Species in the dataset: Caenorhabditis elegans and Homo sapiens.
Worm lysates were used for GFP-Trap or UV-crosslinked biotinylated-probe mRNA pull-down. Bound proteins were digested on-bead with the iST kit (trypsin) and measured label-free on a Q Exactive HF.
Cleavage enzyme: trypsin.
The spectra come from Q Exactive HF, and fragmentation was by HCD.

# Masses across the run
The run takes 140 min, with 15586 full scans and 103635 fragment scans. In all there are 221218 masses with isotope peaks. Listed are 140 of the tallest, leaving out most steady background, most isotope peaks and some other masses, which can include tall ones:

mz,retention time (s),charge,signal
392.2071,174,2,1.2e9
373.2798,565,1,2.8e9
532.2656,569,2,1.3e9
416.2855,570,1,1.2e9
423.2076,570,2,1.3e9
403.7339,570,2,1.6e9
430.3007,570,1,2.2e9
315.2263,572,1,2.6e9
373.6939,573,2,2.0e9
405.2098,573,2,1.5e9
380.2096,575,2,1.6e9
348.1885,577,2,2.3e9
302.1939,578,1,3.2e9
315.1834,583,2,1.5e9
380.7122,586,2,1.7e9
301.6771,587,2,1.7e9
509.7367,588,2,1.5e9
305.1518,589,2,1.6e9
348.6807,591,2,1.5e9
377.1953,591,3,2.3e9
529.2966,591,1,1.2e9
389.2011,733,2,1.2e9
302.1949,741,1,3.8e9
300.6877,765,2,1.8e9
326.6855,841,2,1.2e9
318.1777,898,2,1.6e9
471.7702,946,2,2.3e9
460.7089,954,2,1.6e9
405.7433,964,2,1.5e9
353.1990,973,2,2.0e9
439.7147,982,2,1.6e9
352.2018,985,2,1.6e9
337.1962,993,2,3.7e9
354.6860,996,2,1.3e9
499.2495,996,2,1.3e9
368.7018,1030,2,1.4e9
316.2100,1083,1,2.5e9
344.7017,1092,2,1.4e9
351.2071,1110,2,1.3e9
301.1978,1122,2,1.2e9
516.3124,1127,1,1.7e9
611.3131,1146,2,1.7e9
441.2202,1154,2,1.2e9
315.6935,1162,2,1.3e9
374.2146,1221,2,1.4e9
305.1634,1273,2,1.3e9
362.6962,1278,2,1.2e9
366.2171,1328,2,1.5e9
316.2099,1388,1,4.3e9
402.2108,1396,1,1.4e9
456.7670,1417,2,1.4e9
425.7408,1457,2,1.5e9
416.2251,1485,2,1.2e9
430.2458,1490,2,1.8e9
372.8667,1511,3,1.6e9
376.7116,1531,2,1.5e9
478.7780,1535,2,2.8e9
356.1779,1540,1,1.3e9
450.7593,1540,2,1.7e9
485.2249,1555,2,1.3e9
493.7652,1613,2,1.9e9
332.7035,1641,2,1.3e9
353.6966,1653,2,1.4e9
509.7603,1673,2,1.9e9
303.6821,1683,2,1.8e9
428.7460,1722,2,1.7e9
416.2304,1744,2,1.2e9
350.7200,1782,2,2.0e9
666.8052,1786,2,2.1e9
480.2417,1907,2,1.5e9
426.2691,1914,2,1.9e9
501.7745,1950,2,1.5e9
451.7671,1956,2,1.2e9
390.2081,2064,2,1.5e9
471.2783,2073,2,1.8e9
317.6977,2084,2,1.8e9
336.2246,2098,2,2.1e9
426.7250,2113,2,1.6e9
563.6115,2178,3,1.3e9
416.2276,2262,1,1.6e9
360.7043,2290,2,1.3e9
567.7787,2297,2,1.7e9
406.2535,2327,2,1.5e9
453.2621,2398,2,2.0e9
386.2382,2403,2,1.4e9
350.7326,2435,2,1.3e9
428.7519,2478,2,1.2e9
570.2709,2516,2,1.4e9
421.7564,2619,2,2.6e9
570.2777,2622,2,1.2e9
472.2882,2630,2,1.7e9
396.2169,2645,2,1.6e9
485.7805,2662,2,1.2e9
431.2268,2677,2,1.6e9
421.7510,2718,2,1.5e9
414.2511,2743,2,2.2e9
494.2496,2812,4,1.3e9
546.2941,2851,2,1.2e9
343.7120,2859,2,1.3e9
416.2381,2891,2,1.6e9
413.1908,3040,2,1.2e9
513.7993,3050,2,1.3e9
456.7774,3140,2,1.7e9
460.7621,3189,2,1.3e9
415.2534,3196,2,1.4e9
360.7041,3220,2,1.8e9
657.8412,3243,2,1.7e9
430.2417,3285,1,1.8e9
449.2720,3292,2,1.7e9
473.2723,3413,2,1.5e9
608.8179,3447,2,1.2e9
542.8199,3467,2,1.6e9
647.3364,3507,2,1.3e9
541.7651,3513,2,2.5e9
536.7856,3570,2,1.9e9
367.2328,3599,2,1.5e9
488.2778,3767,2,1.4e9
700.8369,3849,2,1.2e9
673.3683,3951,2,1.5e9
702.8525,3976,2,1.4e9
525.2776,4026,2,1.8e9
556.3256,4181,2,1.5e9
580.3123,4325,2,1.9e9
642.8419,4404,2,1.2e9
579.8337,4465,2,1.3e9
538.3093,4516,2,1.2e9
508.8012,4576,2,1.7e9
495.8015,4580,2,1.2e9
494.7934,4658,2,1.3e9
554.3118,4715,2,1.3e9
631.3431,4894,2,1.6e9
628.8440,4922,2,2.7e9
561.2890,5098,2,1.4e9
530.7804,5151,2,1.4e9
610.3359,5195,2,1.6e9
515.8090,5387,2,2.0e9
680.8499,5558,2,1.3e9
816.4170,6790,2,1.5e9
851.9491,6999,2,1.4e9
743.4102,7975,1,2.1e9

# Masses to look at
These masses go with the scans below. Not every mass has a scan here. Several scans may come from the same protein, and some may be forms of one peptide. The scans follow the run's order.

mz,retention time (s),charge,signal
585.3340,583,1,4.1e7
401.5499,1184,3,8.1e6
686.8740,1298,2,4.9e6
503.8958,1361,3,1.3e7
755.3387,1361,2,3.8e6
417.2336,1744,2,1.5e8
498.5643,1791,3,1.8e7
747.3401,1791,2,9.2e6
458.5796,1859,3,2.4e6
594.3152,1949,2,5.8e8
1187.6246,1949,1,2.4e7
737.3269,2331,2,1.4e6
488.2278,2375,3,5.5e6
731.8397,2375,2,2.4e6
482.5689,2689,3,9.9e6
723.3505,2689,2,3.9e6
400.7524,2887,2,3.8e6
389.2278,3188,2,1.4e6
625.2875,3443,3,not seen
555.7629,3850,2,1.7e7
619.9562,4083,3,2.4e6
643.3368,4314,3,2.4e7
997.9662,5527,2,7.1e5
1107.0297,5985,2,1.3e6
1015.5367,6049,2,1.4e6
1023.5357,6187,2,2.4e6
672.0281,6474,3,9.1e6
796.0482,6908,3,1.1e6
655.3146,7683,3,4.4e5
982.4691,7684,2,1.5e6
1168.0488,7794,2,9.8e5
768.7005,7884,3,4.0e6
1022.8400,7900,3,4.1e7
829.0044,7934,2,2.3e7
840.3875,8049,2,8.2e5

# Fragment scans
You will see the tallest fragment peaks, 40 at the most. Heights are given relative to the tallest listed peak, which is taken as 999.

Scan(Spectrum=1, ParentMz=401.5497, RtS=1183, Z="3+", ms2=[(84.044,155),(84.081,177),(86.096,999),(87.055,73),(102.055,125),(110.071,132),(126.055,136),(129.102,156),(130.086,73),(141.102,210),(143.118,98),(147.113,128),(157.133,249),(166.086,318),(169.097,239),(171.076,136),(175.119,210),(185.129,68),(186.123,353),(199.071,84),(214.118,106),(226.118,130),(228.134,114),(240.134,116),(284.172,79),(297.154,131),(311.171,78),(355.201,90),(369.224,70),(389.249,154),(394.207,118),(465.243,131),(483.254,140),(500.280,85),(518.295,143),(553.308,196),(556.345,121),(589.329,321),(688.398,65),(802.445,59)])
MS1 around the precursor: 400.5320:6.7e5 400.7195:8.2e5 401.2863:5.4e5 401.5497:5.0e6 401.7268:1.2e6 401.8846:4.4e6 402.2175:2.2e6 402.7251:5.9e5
Fragment assignments: 147.113 = y(1)+ +K; 389.249 = y(3)+ +GK[Carbamidomethyl]; 518.295 = y(4)+ +E; 589.329 = y(5)+ +A; 688.398 = y(6)+ +V; 802.445 = y(7)+ +N; 129.102 = y(1)-H2O+; 130.086 = y(1)-NH3+; 500.280 = y(4)-H2O+; 199.071 = b(2)-H2O+; 102.055 = a(1)+; 84.044 = imm E-H2O; 84.081 = imm K-NH3; 86.096 = imm L/I; 87.055 = imm N
What it could be:
1. ESAINVAEGK[Carbamidomethyl]K [75%]

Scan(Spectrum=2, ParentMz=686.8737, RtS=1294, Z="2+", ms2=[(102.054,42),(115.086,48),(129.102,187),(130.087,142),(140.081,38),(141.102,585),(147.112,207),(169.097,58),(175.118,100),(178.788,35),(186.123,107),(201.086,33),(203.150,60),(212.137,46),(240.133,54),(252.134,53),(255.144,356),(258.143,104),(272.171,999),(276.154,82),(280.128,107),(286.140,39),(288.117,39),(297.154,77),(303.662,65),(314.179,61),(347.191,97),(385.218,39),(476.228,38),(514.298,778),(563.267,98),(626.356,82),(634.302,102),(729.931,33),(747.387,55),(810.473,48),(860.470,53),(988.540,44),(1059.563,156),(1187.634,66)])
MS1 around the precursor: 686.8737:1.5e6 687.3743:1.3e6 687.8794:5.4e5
Fragment assignments: 147.112 = y(1)+ +K; 276.154 = y(2)+ +E; 347.191 = y(3)+ +A; 476.228 = y(4)+ +E; 563.267 = y(5)+ +S; 634.302 = y(6)+ +A; 747.387 = y(7)+ +L; 860.470 = y(8)+ +I; 988.540 = y(9)+ +Q; 1059.563 = y(10)+ +A; 1187.634 = y(11)+ +Q; 314.179 = b(2)+ +K[Carbamidomethyl]Q; 385.218 = b(3)+ +A; 626.356 = b(5)+ +QI; 810.473 = b(7)+ +LA; 129.102 = y(1)-H2O+; 130.087 = y(1)-NH3+; 258.143 = y(2)-H2O+; 297.154 = b(2)-NH3+; 288.117 = int ASE; 102.054 = imm E
What it could be:
1. K[Carbamidomethyl]QAQILASEAEK [80%]
2. [Carbamidomethyl]-KQAQILASEAEK [10%]

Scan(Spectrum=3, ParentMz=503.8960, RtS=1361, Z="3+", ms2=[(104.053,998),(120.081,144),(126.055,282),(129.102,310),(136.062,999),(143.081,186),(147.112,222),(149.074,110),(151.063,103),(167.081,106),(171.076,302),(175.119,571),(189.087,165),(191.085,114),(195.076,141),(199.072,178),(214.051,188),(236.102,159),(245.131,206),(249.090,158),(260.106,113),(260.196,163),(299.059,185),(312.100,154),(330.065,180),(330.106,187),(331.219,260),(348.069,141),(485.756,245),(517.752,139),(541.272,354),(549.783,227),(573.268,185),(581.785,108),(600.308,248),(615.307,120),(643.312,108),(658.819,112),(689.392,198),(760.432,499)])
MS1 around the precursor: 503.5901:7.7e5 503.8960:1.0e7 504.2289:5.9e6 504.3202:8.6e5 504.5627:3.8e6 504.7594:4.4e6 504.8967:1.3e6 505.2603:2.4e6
Fragment assignments: 175.119 = y(1)+ +R; 331.219 = y(2)+ +R; 517.752 = y(8)++; 581.785 = y(9)++ +Q; 643.312 = y(5)-NH3+; 485.756 = y(8)-CH4SO++; 549.783 = y(9)-CH4SO++; 573.268 = y(9)-NH3++; 199.072 = b(2)-H2O+; 330.106 = b(3)-H2O+; 189.087 = a(2)+; 104.053 = imm M
What it could be:
1. ESMQM[Oxidation]QVEAERR [90%]

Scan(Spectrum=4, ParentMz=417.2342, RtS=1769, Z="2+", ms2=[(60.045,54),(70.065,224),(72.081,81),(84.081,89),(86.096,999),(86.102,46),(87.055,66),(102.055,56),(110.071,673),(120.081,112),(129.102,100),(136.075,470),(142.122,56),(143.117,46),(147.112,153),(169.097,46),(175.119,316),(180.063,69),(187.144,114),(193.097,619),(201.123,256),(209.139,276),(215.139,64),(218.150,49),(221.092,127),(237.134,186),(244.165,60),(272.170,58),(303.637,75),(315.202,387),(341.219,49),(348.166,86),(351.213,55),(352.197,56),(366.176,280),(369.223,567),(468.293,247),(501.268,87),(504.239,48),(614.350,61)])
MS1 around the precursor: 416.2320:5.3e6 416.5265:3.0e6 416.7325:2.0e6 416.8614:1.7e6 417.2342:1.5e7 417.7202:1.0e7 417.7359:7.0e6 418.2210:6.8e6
Fragment assignments: 175.119 = y(1)+ +R; 272.170 = y(2)+ +P; 369.223 = y(3)+ +P; 468.293 = y(4)+ +V; 366.176 = b(3)+ +DIH; 352.197 = y(3)-NH3+; 351.213 = y(6)-NH3++; 348.166 = b(3)-H2O+; 201.123 = a(2)+; 209.139 = int HV-CO; 237.134 = int HV; 70.065 = imm P; 72.081 = imm V; 86.096 = imm L/I; 110.071 = imm H
What it could be:
1. DIHVPPR [98%]

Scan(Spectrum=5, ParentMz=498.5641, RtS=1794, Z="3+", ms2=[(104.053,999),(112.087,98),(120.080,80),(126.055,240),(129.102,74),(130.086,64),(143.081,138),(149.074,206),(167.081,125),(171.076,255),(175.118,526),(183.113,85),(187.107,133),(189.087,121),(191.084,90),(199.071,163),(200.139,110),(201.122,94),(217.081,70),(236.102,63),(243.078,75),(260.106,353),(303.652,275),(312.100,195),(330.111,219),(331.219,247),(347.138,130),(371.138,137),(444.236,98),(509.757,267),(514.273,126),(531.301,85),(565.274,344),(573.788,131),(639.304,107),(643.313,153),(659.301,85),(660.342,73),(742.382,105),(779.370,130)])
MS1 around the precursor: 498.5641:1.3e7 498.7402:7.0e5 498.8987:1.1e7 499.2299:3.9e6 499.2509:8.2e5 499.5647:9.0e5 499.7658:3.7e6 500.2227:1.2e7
Compared with scan 3, the neutral mass is about 16.00 Da lighter. Shared peaks include that scan's y(1)+ and y(2)+. Shifted by that mass, divided by the ion's charge: that scan's y(8)++ to 509.757, y(9)++ to 573.788.
Fragment assignments: 175.118 = y(1)+ +R; 331.219 = y(2)+ +R; 531.301 = y(4)+ +AE; 660.342 = y(5)+ +E; 444.236 = y(7)++ +QV; 509.757 = y(8)++ +M; 573.788 = y(9)++ +Q; 639.304 = y(10)++ +M; 217.081 = b(2)+ +ES; 514.273 = y(4)-NH3+; 643.313 = y(5)-NH3+; 742.382 = y(6)-NH3+; 565.274 = y(9)-NH3++; 199.071 = b(2)-H2O+; 330.111 = b(3)-H2O+; 189.087 = a(2)+; 260.106 = int MQ; 347.138 = int SMQ; 104.053 = imm M; 112.087 = imm R-NH3
What it could be:
1. ESMQMQVEAERR [99%]

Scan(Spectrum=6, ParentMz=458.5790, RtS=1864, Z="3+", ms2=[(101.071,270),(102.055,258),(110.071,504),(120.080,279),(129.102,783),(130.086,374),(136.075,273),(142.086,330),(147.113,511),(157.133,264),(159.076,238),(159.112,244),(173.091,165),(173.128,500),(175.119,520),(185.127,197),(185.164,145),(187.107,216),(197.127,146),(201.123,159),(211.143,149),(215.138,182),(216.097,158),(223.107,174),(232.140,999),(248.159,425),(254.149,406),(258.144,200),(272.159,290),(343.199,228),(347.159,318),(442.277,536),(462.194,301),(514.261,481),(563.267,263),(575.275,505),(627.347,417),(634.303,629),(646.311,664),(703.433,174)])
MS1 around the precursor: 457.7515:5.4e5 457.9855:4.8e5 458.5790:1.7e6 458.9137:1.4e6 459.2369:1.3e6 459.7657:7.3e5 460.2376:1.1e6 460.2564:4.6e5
Fragment assignments: 147.113 = y(1)+ +K; 563.267 = y(5)+; 634.303 = y(6)+ +A; 514.261 = b(4)+; 627.347 = b(5)+ +I; 129.102 = y(1)-H2O+; 130.086 = y(1)-NH3+; 258.144 = y(2)-H2O+; 159.112 = a(1)+; 254.149 = int LAS-H2O; 272.159 = int LAS; 101.071 = imm Q; 102.055 = imm E
What it could be:
1. K[Carboxymethyl]QAQILASEAEK [40%]

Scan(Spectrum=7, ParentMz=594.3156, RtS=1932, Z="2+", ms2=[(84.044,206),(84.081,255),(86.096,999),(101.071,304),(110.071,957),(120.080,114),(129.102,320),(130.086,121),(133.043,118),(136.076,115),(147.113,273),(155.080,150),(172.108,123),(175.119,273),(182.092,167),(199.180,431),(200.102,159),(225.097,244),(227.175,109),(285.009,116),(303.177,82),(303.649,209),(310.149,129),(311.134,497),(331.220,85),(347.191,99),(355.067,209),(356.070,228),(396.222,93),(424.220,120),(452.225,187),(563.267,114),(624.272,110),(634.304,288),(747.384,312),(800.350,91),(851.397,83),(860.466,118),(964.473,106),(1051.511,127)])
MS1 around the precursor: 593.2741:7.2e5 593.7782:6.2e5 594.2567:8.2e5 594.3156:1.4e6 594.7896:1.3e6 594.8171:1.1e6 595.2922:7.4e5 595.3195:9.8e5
Fragment assignments: 147.113 = y(1)+ +K; 347.191 = y(3)+ +AE; 563.267 = y(5)+ +SE; 634.304 = y(6)+ +A; 747.384 = y(7)+ +L; 860.466 = y(8)+ +I; 200.102 = b(2)+ +QA; 129.102 = y(1)-H2O+; 130.086 = y(1)-NH3+; 182.092 = b(2)-H2O+; 310.149 = b(3)-H2O+; 311.134 = b(3)-NH3+; 424.220 = b(4)-NH3+; 101.071 = a(1)+; 172.108 = a(2)+; 199.180 = int IL-CO; 227.175 = int IL; 84.044 = imm E-H2O; 84.081 = imm K-NH3; 86.096 = imm L/I
What it could be:
1. QAQILASEAEK [99%]
Apparently also in the isolation window: HSLNIGDYNR/2 at m/z 594.79, with 175.119 = y(1)+; 225.097 = b(2)+; 452.225 = b(4)+; 624.272 = y(5)+; 851.397 = y(7)+; 1051.511 = y(9)+

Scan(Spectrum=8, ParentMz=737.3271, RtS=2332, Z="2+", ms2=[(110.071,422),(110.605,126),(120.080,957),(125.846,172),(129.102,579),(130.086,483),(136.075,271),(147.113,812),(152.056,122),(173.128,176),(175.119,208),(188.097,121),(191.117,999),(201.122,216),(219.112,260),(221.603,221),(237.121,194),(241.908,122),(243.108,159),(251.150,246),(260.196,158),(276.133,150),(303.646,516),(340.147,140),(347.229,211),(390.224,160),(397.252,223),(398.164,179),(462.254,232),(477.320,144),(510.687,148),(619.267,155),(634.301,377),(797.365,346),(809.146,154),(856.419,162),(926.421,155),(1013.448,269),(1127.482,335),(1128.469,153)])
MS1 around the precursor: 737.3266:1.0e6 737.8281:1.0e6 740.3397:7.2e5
Fragment assignments: 147.113 = y(1)+ +K; 260.196 = y(2)+ +I; 347.229 = y(3)+ +S; 462.254 = y(4)+ +D; 634.301 = y(6)+ +GD; 797.365 = y(7)+ +Y; 1013.448 = y(9)+ +SE; 1127.482 = y(10)+ +N; 219.112 = b(2)+ +AF; 129.102 = y(1)-H2O+; 130.086 = y(1)-NH3+; 619.267 = y(11)-H2O++; 191.117 = a(2)+; 173.128 = int SI-CO; 201.122 = int SI; 243.108 = int QN; 276.133 = int FQ; 120.080 = imm F; 136.075 = imm Y
What it could be:
1. AFQNSEYGDDSIK [99%]

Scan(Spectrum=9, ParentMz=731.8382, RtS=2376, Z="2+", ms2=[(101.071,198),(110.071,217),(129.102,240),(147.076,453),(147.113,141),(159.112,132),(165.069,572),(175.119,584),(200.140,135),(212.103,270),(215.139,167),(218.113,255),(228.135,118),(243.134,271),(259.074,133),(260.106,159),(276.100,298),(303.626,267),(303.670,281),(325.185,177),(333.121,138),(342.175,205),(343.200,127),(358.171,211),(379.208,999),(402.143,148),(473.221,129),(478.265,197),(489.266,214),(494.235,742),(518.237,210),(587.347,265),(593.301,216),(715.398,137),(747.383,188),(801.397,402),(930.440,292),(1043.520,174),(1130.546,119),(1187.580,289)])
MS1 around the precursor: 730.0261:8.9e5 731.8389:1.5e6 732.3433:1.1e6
Fragment assignments: 175.119 = y(1)+ +R; 379.208 = y(3)+ +GF; 494.235 = y(4)+ +N[Deamidated]; 593.301 = y(5)+ +V; 801.397 = y(7)+ +AH; 930.440 = y(8)+ +E; 1043.520 = y(9)+ +L; 1130.546 = y(10)+ +S; 1187.580 = y(11)+ +G; 276.100 = b(2)+ +M[Oxidation]Q; 333.121 = b(3)+ +G; 212.103 = b(2)-CH4SO+; 259.074 = b(2)-NH3+; 402.143 = b(4)-H2O+; 215.139 = int LE-CO; 243.134 = int LE; 101.071 = imm Q; 110.071 = imm H
What it could be:
1. M[Oxidation]QGSLEAHVN[Deamidated]GFR [99%]

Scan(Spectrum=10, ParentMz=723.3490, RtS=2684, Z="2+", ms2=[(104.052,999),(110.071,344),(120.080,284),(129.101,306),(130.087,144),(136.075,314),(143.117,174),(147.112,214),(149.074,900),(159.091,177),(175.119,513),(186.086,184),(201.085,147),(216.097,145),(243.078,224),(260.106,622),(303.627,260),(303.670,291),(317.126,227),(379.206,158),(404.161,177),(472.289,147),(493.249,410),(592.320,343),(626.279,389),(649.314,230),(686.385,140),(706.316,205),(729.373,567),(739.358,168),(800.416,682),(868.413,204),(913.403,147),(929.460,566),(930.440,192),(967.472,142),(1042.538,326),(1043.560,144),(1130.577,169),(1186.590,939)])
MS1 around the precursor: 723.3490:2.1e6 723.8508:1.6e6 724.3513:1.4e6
Fragment assignments: 175.119 = y(1)+ +R; 379.206 = y(3)+ +GF; 493.249 = y(4)+ +N; 592.320 = y(5)+ +V; 729.373 = y(6)+ +H; 800.416 = y(7)+ +A; 929.460 = y(8)+ +E; 1042.538 = y(9)+ +L; 1186.590 = y(11)+ +GS; 260.106 = b(2)+ +MQ; 317.126 = b(3)+ +G; 404.161 = b(4)+ +S; 649.314 = y(12)-NH3++; 243.078 = b(2)-NH3+; 186.086 = int QG; 201.085 = int EA; 104.052 = imm M; 110.071 = imm H; 120.080 = imm F
What it could be:
1. MQGSLEAHVNGFR [99%]

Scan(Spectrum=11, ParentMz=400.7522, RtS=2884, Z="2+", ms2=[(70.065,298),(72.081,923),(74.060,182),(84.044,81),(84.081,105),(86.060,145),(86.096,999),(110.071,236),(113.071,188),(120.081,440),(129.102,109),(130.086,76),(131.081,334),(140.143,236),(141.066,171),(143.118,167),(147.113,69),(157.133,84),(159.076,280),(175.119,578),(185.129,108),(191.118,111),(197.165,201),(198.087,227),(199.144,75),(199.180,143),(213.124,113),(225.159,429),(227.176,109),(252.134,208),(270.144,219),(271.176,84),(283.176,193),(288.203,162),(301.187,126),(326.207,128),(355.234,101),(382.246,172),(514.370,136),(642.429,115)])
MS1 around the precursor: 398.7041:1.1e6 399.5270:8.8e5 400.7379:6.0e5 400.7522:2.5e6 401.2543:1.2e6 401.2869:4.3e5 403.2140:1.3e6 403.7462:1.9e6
Fragment assignments: 175.119 = y(1)+ +R; 288.203 = y(2)+ +L; 514.370 = y(4)+ +LL; 642.429 = y(6)+ +GA; 159.076 = b(2)+ +GT; 271.176 = y(2)-NH3+; 141.066 = b(2)-H2O+; 198.087 = b(3)-H2O+; 131.081 = a(2)+; 355.234 = int GALL; 74.060 = imm T; 86.096 = imm L/I
What it could be:
1. GTGALLLR [95%]

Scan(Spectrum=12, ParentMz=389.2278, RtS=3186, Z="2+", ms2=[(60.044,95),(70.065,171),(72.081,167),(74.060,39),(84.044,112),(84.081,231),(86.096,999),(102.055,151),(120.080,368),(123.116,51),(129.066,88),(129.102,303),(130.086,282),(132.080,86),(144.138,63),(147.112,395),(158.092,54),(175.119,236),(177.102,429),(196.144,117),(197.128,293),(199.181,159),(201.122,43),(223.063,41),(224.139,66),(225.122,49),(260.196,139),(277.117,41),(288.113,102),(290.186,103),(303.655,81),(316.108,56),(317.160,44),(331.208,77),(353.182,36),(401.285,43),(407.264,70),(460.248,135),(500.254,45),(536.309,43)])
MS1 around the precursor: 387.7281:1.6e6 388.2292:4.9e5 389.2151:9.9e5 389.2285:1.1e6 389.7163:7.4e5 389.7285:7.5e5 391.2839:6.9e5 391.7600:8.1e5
Fragment assignments: 147.112 = y(1)+ +K; 260.196 = y(2)+ +I; 407.264 = y(3)+ +F; 536.309 = y(4)+ +E; 129.066 = b(2)+ +AG; 129.102 = y(1)-H2O+; 130.086 = y(1)-NH3+; 224.139 = b(3)-H2O+; 353.182 = b(4)-H2O+; 500.254 = b(5)-H2O+; 277.117 = int EF; 84.044 = imm E-H2O; 84.081 = imm K-NH3; 86.096 = imm L/I; 102.055 = imm E; 120.080 = imm F
What it could be:
1. AGIEFIK [98%]

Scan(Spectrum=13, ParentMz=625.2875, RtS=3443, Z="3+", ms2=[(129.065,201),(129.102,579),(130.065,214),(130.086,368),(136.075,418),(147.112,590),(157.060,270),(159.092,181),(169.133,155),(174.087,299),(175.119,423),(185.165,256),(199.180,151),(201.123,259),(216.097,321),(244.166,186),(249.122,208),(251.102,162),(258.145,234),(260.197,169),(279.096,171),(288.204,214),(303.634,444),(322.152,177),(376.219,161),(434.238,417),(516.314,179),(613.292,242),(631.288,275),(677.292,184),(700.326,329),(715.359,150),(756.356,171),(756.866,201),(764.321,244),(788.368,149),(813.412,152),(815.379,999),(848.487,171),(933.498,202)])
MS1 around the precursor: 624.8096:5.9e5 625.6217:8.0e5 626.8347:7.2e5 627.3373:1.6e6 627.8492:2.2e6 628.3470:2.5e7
Fragment assignments: 175.119 = y(1)+ +R; 322.152 = y(2)+ +M[Oxidation]; 677.292 = y(5)+ +PEE; 764.321 = y(6)+ +S; 788.368 = y(13)++; 613.292 = y(5)-CH4SO+; 700.326 = y(6)-CH4SO+; 813.412 = y(7)-CH4SO+; 174.087 = a(2)+; 136.075 = imm Y
What it could be:
1. NSPPPYGFHLSPEEM[Oxidation]R [90%]

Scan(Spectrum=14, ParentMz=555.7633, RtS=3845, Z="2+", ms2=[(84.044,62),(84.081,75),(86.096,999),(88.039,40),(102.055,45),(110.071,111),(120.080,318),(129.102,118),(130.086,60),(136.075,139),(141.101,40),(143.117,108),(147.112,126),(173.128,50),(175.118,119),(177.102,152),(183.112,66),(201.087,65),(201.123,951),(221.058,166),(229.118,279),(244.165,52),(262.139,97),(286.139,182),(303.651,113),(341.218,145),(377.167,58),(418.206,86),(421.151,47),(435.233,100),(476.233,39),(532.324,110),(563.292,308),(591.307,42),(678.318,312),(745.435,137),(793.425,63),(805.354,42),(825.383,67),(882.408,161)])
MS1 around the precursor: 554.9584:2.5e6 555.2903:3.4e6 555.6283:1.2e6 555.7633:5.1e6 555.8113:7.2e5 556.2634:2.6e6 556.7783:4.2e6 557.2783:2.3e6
Fragment assignments: 175.118 = y(1)+ +R; 435.233 = y(3)+ +PY; 563.292 = y(5)+ +GA; 678.318 = y(6)+ +N[Deamidated]; 825.383 = y(7)+ +F; 882.408 = y(8)+ +G; 229.118 = b(2)+ +DL; 286.139 = b(3)+ +G; 418.206 = y(3)-NH3+; 88.039 = a(1)+; 201.123 = a(2)+; 86.096 = imm L/I; 120.080 = imm F; 136.075 = imm Y
What it could be:
1. DLGFN[Deamidated]GAPYR [99%]

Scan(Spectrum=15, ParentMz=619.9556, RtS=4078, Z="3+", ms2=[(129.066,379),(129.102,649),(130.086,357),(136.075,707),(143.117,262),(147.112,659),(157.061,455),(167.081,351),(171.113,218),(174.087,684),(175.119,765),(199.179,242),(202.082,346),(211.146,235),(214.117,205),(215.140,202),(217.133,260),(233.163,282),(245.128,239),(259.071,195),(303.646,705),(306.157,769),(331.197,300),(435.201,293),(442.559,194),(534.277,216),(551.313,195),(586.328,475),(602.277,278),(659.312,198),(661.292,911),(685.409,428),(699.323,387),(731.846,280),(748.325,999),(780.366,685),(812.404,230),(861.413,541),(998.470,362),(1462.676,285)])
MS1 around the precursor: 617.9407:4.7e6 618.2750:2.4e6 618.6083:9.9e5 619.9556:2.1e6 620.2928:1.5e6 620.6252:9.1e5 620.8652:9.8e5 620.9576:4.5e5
Compared with scan 13, this peptide measures about 16.00 Da lighter. Shared peaks include that scan's y(1)+. Moved by the same mass, divided by the ion's charge: that scan's y(2)+ to 306.157, y(5)+ to 661.292, y(6)+ to 748.325, y(13)++ to 780.366.
Fragment assignments: 175.119 = y(1)+ +R; 306.157 = y(2)+ +M; 435.201 = y(3)+ +E; 661.292 = y(5)+ +PE; 748.325 = y(6)+ +S; 861.413 = y(7)+ +L; 998.470 = y(8)+ +H; 1462.676 = y(12)+; 731.846 = y(12)++; 780.366 = y(13)++ +P; 202.082 = b(2)+ +NS; 174.087 = a(2)+; 699.323 = int PPYGFH; 136.075 = imm Y
What it could be:
1. NSPPPYGFHLSPEEMR [99%]

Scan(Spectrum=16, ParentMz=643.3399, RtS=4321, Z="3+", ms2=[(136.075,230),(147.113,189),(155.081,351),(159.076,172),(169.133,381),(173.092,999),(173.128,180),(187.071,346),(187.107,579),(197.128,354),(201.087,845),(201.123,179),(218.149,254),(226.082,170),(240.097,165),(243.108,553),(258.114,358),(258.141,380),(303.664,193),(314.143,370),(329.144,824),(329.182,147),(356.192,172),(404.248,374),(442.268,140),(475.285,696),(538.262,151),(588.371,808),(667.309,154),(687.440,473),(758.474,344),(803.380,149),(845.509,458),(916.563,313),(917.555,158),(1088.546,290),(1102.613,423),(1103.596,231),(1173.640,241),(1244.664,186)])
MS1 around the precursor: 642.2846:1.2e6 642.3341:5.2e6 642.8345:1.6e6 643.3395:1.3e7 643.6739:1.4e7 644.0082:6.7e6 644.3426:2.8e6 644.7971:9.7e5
Fragment assignments: 147.113 = y(1)+ +K; 218.149 = y(2)+ +A; 404.248 = y(3)+ +K[Carboxymethyl]; 475.285 = y(4)+ +A; 588.371 = y(5)+ +L; 687.440 = y(6)+ +V; 758.474 = y(7)+ +A; 845.509 = y(8)+ +S; 1102.613 = y(11)+ +GEA; 1173.640 = y(12)+ +A; 201.087 = b(2)+ +AE; 329.144 = b(3)+ +Q; 201.123 = y(2)-NH3+; 538.262 = b(5)-H2O+; 667.309 = b(6)-NH3+; 173.092 = a(2)+; 159.076 = int AS; 187.071 = int GE; 243.108 = int NQ; 314.143 = int NQA; 329.182 = int AK[Carboxymethyl]A; 356.192 = int QIN; 442.268 = int LAK[Carboxymethyl]A
What it could be:
1. AEQINQAAGEASAVLAK[Carboxymethyl]AK [75%]

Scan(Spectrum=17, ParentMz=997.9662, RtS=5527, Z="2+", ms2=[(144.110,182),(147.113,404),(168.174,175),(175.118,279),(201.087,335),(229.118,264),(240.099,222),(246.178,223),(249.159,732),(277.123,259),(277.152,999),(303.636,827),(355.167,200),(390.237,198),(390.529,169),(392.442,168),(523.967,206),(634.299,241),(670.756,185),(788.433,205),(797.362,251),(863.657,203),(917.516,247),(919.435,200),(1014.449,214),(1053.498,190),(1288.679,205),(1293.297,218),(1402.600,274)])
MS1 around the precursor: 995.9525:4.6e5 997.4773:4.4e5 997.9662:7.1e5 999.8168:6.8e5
Fragment assignments: 147.113 = y(1)+ +K; 634.299 = y(6)+; 797.362 = y(7)+ +Y; 1402.600 = y(12)+; 277.152 = b(2)+ +YI; 390.237 = b(3)+ +L; 249.159 = a(2)+
What it could be:
1. YILMAFQNSEYGDDSIK isolated at M+1 [90%]

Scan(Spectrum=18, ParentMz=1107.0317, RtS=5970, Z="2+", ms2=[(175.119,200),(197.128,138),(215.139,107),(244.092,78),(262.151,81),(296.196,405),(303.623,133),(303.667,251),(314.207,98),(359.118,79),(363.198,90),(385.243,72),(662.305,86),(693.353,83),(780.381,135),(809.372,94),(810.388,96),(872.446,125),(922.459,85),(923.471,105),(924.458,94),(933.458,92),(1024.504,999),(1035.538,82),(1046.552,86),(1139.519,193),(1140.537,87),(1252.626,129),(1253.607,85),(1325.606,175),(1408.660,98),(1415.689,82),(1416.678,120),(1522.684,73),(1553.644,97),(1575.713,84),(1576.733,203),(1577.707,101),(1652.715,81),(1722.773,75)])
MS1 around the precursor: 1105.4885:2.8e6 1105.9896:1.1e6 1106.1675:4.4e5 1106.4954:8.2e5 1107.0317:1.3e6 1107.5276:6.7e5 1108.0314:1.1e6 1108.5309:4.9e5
Fragment assignments: 175.119 = y(1)+ +R; 262.151 = y(2)+ +S; 363.198 = y(3)+ +T; 693.353 = y(6)+ +TTQ; 780.381 = y(7)+ +S; 1024.504 = y(9)+ +PF; 1139.519 = y(10)+ +D; 1325.606 = y(11)+ +W; 215.139 = b(2)+ +LT; 314.207 = b(3)+ +V; 1522.684 = y(13)-CH4SO+; 1722.773 = y(15)-CH4SO+; 197.128 = b(2)-H2O+; 296.196 = b(3)-H2O+; 244.092 = int EN; 385.243 = int TVIA
What it could be:
1. LTVIAENM[Oxidation]WDPFSTTQTSR [99%]

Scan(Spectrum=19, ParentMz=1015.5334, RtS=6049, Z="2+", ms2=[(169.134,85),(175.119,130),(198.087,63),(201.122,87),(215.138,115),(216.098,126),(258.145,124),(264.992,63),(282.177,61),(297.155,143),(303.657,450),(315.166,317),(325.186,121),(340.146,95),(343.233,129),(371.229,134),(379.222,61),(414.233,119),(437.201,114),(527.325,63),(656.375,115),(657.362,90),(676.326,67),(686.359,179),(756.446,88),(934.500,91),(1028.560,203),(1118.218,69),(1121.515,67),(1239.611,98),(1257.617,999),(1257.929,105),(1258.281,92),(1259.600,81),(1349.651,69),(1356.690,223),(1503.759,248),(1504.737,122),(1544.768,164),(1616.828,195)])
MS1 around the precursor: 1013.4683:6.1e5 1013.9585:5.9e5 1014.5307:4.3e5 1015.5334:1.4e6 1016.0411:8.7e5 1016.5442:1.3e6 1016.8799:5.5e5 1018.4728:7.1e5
Fragment assignments: 175.119 = y(1)+ +R; 1257.617 = y(10)+; 1356.690 = y(11)+ +V; 1503.759 = y(12)+ +F; 1616.828 = y(13)+ +L; 216.098 = b(2)+ +NT; 315.166 = b(3)+ +V; 414.233 = b(4)+ +V; 527.325 = b(5)+ +L; 686.359 = y(5)-H2O+; 1239.611 = y(10)-H2O+; 198.087 = b(2)-H2O+; 297.155 = b(3)-H2O+; 656.375 = b(6)-H2O+; 657.362 = b(6)-NH3+; 201.122 = int TV; 325.186 = int VPQ
What it could be:
1. NTVVLFVPQQEAW[Oxidation]VVER [35%]

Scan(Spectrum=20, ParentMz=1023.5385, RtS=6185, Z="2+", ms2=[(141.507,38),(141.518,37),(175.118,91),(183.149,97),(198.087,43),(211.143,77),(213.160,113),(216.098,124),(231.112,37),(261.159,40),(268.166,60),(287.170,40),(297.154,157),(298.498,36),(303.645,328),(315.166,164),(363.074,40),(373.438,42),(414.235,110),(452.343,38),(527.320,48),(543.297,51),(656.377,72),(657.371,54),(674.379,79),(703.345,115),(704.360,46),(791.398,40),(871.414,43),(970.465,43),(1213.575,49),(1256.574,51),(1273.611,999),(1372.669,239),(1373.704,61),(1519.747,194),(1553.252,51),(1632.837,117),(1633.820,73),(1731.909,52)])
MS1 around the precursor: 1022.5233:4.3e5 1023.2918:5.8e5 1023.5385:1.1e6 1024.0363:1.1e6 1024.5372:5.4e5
Fragment assignments: 175.118 = y(1)+ +R; 791.398 = y(6)+; 1273.611 = y(10)+; 1372.669 = y(11)+ +V; 1519.747 = y(12)+ +F; 1632.837 = y(13)+ +L; 1731.909 = y(14)+ +V; 216.098 = b(2)+ +NT; 315.166 = b(3)+ +V; 414.235 = b(4)+ +V; 527.320 = b(5)+ +L; 674.379 = b(6)+ +F; 703.345 = y(5)-NH3+; 1256.574 = y(10)-NH3+; 198.087 = b(2)-H2O+; 297.154 = b(3)-H2O+; 656.377 = b(6)-H2O+; 657.371 = b(6)-NH3+; 287.170 = a(3)+; 213.160 = int VL; 261.159 = int LF
What it could be:
1. NTVVLFVPQQEAW[Dioxidation]VVER [85%]

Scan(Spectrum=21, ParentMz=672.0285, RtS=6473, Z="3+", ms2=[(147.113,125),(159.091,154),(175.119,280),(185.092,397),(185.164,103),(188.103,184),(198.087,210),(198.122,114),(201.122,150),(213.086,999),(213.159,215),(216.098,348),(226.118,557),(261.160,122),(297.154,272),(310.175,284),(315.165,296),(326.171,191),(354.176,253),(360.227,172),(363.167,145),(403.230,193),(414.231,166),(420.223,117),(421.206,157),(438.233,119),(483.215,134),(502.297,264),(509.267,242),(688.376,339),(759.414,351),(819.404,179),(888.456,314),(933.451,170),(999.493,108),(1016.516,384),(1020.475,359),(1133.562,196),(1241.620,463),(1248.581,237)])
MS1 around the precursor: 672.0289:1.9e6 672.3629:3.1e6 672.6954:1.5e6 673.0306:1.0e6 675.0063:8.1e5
Relative to scan 20, the neutral mass is about 32.00 Da lighter. The peaks in common include scan 20's b(2)+, b(3)+, b(4)+ and y(1)+. Moved by the same mass: that scan's y(6)+ to 759.414, y(10)+ to 1241.620.
Fragment assignments: 175.119 = y(1)+ +R; 403.230 = y(3)+ +VE; 502.297 = y(4)+ +V; 688.376 = y(5)+ +W; 759.414 = y(6)+ +A; 888.456 = y(7)+ +E; 1016.516 = y(8)+ +Q; 1241.620 = y(10)+ +PQ; 216.098 = b(2)+ +NT; 315.165 = b(3)+ +V; 414.231 = b(4)+ +V; 999.493 = y(8)-NH3+; 198.087 = b(2)-H2O+; 297.154 = b(3)-H2O+; 188.103 = a(2)+; 185.164 = int VL-CO; 198.122 = int PQ-CO; 201.122 = int TV; 213.159 = int VL; 226.118 = int PQ; 261.160 = int LF; 354.176 = int PQQ; 360.227 = int VLF; 483.215 = int PQQE; 159.091 = imm W
What it could be:
1. NTVVLFVPQQEAWVVER [99%]

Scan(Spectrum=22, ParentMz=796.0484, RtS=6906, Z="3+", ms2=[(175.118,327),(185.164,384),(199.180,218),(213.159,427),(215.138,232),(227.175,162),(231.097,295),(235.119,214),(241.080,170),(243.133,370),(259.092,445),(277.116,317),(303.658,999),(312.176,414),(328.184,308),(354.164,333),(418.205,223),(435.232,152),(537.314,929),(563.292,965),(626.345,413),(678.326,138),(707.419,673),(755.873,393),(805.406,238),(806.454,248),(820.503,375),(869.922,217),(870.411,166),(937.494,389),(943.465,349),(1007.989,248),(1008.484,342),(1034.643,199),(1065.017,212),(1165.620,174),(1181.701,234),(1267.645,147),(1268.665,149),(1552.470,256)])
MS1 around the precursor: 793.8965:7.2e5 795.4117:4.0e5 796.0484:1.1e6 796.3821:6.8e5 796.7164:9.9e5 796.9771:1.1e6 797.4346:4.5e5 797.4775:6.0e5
Against scan 14, the neutral mass is about 1275.61 Da heavier. Shared peaks include that scan's y(1)+, y(3)+, y(5)+ and y(6)+.
Fragment assignments: 175.118 = y(1)+ +R; 435.232 = y(3)+ +PY; 563.292 = y(5)+ +GA; 678.326 = y(6)+ +N[Deamidated]; 755.873 = y(13)++; 805.406 = y(14)++ +V; 869.922 = y(15)++ +E; 943.465 = y(16)++ +F; 1007.989 = y(17)++ +E; 259.092 = b(2)+ +EE; 418.205 = y(3)-NH3+; 241.080 = b(2)-H2O+; 354.164 = b(3)-H2O+; 231.097 = a(2)+; 1008.484 = y(17)++ iso1
What it could be:
1. EELEFEVPFRDLGFN[Deamidated]GAPYR [98%]

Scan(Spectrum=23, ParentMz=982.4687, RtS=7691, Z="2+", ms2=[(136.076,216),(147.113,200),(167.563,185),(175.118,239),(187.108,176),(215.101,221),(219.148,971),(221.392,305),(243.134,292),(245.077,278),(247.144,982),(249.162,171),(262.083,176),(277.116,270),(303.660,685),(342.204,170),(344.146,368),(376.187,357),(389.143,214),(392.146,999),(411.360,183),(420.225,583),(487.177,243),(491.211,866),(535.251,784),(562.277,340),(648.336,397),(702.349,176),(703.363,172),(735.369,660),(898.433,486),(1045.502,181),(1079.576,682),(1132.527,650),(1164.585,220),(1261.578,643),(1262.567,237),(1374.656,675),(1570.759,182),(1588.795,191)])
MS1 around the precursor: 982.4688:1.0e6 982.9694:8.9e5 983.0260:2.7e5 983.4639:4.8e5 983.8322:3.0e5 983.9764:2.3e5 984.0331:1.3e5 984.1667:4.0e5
Fragment assignments: 147.113 = y(1)+ +K; 420.225 = y(3)+ +C[Carbamidomethyl]I; 535.251 = y(4)+ +D; 648.336 = y(5)+ +I; 735.369 = y(6)+ +S; 898.433 = y(7)+ +Y; 1045.502 = y(8)+ +F; 1132.527 = y(9)+ +S; 1261.578 = y(10)+ +E; 1374.656 = y(11)+ +L; 247.144 = b(2)+ +VF; 376.187 = b(3)+ +E; 491.211 = b(4)+ +D; 703.363 = b(6)+ +VL; 1570.759 = y(13)-H2O+; 219.148 = a(2)+; 187.108 = int DV-CO; 215.101 = int DV; 243.134 = int LE; 245.077 = int ED; 277.116 = int FE; 342.204 = int VLE; 344.146 = int EDV; 392.146 = int FED; 136.076 = imm Y
What it could be:
1. VFEDVLESFYSIDC[Carbamidomethyl]IK [99%]

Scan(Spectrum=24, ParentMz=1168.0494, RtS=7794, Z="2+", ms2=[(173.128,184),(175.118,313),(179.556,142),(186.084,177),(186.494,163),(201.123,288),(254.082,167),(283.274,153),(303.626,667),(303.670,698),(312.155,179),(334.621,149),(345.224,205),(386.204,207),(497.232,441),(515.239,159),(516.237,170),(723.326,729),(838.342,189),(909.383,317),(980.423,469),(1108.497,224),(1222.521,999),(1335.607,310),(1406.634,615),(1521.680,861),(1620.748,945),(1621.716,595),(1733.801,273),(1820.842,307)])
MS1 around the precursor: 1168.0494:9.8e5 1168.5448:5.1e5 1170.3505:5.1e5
Fragment assignments: 175.118 = y(1)+ +R; 345.224 = y(3)+ +GI; 723.326 = y(5)+ +C[Carbamidomethyl]W[Dioxidation]; 838.342 = y(6)+ +D; 909.383 = y(7)+ +A; 980.423 = y(8)+ +A; 1108.497 = y(9)+ +Q; 1222.521 = y(10)+ +N; 1335.607 = y(11)+ +I; 1406.634 = y(12)+ +A; 1521.680 = y(13)+ +D; 1620.748 = y(14)+ +V; 1733.801 = y(15)+ +I; 1820.842 = y(16)+ +S; 515.239 = b(5)+; 312.155 = b(3)-H2O+; 497.232 = b(5)-H2O+; 173.128 = int SL-CO; 201.123 = int SL; 386.204 = int SLNA
What it could be:
1. ESLNASIVDAINQAADC[Carbamidomethyl]W[Dioxidation]GIR [90%]

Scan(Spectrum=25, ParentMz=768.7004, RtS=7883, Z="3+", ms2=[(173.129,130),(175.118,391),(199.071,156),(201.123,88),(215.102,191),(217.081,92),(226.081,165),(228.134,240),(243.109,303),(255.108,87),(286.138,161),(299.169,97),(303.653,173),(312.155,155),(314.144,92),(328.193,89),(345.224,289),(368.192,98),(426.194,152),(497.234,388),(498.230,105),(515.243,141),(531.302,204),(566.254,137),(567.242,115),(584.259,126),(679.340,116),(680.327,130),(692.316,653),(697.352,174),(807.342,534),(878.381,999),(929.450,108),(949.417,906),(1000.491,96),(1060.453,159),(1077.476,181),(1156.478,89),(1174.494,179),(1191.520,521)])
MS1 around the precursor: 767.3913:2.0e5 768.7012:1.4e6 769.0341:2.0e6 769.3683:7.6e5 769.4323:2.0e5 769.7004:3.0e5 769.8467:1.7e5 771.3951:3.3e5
Fragment assignments: none made
What it could be: unassigned

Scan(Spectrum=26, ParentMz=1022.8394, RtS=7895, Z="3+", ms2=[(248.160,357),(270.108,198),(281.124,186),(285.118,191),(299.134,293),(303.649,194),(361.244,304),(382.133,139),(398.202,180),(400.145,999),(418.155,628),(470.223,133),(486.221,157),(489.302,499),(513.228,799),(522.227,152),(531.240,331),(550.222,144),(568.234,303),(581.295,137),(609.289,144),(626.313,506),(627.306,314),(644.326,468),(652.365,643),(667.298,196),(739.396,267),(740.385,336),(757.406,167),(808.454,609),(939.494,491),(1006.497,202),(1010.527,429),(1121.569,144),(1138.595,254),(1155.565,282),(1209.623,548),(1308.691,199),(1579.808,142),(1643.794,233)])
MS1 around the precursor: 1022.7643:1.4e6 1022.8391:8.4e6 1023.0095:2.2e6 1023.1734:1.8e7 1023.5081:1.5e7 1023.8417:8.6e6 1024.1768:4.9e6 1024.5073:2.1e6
Fragment assignments: 248.160 = y(2)+ +TK; 361.244 = y(3)+ +L; 489.302 = y(5)+ +GA; 652.365 = y(6)+ +Y; 808.454 = y(8)+ +GV; 939.494 = y(9)+ +M; 1010.527 = y(10)+ +A; 1138.595 = y(11)+ +Q; 1308.691 = y(13)+ +VA; 1643.794 = y(16)+ +TSM[Oxidation]; 1006.497 = y(20)++; 1155.565 = y(23)++ +PSN; 418.155 = b(4)+; 531.240 = b(5)+ +I; 644.326 = b(6)+ +L; 757.406 = b(7)+ +L; 1209.623 = b(12)+; 1121.569 = y(11)-NH3+; 1579.808 = y(16)-CH4SO+; 400.145 = b(4)-H2O+; 513.228 = b(5)-H2O+; 626.313 = b(6)-H2O+; 627.306 = b(6)-NH3+; 739.396 = b(7)-H2O+; 740.385 = b(7)-NH3+; 270.108 = int PGD; 281.124 = int PSN-H2O; 299.134 = int PSN; 470.223 = int PGDVT; 568.234 = int PSNPGD
What it could be:
1. DSNTILLPSNPGDVTSM[Oxidation]VAQAMGVYGALTK [99%]

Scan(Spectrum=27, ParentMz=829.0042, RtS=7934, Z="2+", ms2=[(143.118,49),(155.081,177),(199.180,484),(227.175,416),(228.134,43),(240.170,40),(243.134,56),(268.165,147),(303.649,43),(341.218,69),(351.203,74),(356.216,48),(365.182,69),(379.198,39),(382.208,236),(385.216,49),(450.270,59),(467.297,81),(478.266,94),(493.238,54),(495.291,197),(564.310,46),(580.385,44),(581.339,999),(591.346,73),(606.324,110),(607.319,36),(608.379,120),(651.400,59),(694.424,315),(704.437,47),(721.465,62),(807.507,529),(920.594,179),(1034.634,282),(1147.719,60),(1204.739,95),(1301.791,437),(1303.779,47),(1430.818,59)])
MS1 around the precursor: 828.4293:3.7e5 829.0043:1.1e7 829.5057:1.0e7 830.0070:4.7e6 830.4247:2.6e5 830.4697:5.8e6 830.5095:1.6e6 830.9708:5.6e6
Fragment assignments: 385.216 = y(3)+ +LD[Dehydrated]R; 581.339 = y(5)+ +PV; 694.424 = y(6)+ +I; 807.507 = y(7)+ +L; 920.594 = y(8)+ +I; 1034.634 = y(9)+ +N; 1147.719 = y(10)+ +L; 1204.739 = y(11)+ +G; 1301.791 = y(12)+ +P; 651.400 = y(12)++; 227.175 = b(2)+ +IL; 356.216 = b(3)+ +E; 564.310 = y(5)-NH3+; 199.180 = a(2)+; 155.081 = int PG; 228.134 = int LN; 243.134 = int LE; 268.165 = int PGL; 341.218 = int LNI; 382.208 = int PGLN; 495.291 = int PGLNI; 608.379 = int PGLNIL
What it could be:
1. ILEPGLNILIPVLD[Dehydrated]R [85%]

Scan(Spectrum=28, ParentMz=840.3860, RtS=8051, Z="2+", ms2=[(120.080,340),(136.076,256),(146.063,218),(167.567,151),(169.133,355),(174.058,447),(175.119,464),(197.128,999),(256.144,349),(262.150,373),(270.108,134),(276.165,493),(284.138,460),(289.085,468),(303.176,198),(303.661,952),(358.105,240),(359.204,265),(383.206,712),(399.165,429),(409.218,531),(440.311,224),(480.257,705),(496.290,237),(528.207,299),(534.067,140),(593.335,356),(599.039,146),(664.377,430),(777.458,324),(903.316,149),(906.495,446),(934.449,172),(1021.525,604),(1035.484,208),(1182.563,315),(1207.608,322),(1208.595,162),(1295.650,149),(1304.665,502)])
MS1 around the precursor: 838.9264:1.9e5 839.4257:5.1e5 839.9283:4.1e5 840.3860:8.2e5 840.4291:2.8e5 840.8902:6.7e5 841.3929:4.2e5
Fragment assignments: 175.119 = y(1)+ +R; 262.150 = y(2)+ +S; 409.218 = y(3)+ +F; 480.257 = y(4)+ +A; 593.335 = y(5)+ +L; 664.377 = y(6)+ +A; 777.458 = y(7)+ +L; 906.495 = y(8)+ +E; 1021.525 = y(9)+ +D; 1207.608 = y(10)+ +W; 1304.665 = y(11)+ +P; 174.058 = b(1)+ +[Acetyl]-M; 289.085 = b(2)+ +D; 903.316 = b(7)+; 358.105 = b(3)-H2O+; 146.063 = a(1)+; 256.144 = int PW-CO; 284.138 = int PW; 399.165 = int PWD; 528.207 = int PWDE; 120.080 = imm F
What it could be:
1. [Acetyl]-MDSPWDELALAFSR [99%]

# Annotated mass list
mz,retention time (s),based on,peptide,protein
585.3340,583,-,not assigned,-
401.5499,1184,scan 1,ESAINVAEGK[Carbamidomethyl]K (uncertain),"STOML2, if the peptide is right"
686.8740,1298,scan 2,K[Carbamidomethyl]QAQILASEAEK (site uncertain),STOML2
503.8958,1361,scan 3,ESMQM[Oxidation]QVEAERR,STOML2
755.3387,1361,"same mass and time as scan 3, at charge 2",ESMQM[Oxidation]QVEAERR,STOML2
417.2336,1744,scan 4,DIHVPPR,STOML2
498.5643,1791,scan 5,ESMQMQVEAERR,STOML2
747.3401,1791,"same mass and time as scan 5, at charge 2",ESMQMQVEAERR,STOML2
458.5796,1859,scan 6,K[Carboxymethyl]QAQILASEAEK (only a guess),"STOML2, if the peptide is right"
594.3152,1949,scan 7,QAQILASEAEK,STOML2
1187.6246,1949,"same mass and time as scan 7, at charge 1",QAQILASEAEK,STOML2
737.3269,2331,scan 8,AFQNSEYGDDSIK,PAXBP1
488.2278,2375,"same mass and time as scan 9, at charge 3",M[Oxidation]QGSLEAHVN[Deamidated]GFR,SUPT16H
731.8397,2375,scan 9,M[Oxidation]QGSLEAHVN[Deamidated]GFR,SUPT16H
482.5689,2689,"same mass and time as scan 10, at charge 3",MQGSLEAHVNGFR,SUPT16H
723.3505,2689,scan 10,MQGSLEAHVNGFR,SUPT16H
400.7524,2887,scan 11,GTGALLLR,STOML2
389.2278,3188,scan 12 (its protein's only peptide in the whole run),AGIEFIK,gcy-2 (rests on one peptide)
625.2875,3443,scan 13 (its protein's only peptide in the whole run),NSPPPYGFHLSPEEM[Oxidation]R,RHBDD1 (rests on one peptide)
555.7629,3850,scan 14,DLGFN[Deamidated]GAPYR,SUPT16H
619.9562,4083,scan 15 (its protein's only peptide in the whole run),NSPPPYGFHLSPEEMR,RHBDD1 (rests on one peptide)
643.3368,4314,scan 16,AEQINQAAGEASAVLAK[Carboxymethyl]AK (uncertain),"STOML2, if the peptide is right"
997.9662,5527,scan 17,YILMAFQNSEYGDDSIK isolated at M+1,PAXBP1
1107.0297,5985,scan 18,LTVIAENM[Oxidation]WDPFSTTQTSR,PAXBP1
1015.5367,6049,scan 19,NTVVLFVPQQEAW[Oxidation]VVER (only a guess),"STOML2, if the peptide is right"
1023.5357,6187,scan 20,NTVVLFVPQQEAW[Dioxidation]VVER,STOML2
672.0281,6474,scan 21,NTVVLFVPQQEAWVVER,STOML2
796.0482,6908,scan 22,EELEFEVPFRDLGFN[Deamidated]GAPYR,SUPT16H
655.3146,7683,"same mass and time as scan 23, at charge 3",VFEDVLESFYSIDC[Carbamidomethyl]IK,PAXBP1
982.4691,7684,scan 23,VFEDVLESFYSIDC[Carbamidomethyl]IK,PAXBP1
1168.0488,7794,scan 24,ESLNASIVDAINQAADC[Carbamidomethyl]W[Dioxidation]GIR,STOML2
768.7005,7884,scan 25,not assigned,-
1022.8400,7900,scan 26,DSNTILLPSNPGDVTSM[Oxidation]VAQAMGVYGALTK,STOML2
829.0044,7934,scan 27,ILEPGLNILIPVLD[Dehydrated]R,STOML2
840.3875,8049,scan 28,[Acetyl]-MDSPWDELALAFSR,TMEM38B

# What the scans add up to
- Scans 2, 3, 4, 5, 7, 11, 20, 21, 24, 26 and 27: 9 peptides of Stomatin-like protein 2, mitochondrial (STOML2, Q9UJZ1, Homo sapiens). These scans cover residues 8-15, 35-51, 58-72, 151-171, 179-185, 188-199, 222-233 and 292-321 of its 356 residues. Scans 1, 6, 16 and 19 may belong here too.
- Scans 8, 17, 18 and 23: 4 peptides of PAX3- and PAX7-binding protein 1 (PAXBP1, Q9Y5B6, Homo sapiens). These scans cover residues 584-599, 688-706 and 807-823 of its 917 residues.
- Scans 9, 10, 14 and 22: 3 peptides of FACT complex subunit SPT16 (SUPT16H, Q9Y5B9, Homo sapiens). These scans cover residues 676-688 and 793-812 of its 1047 residues.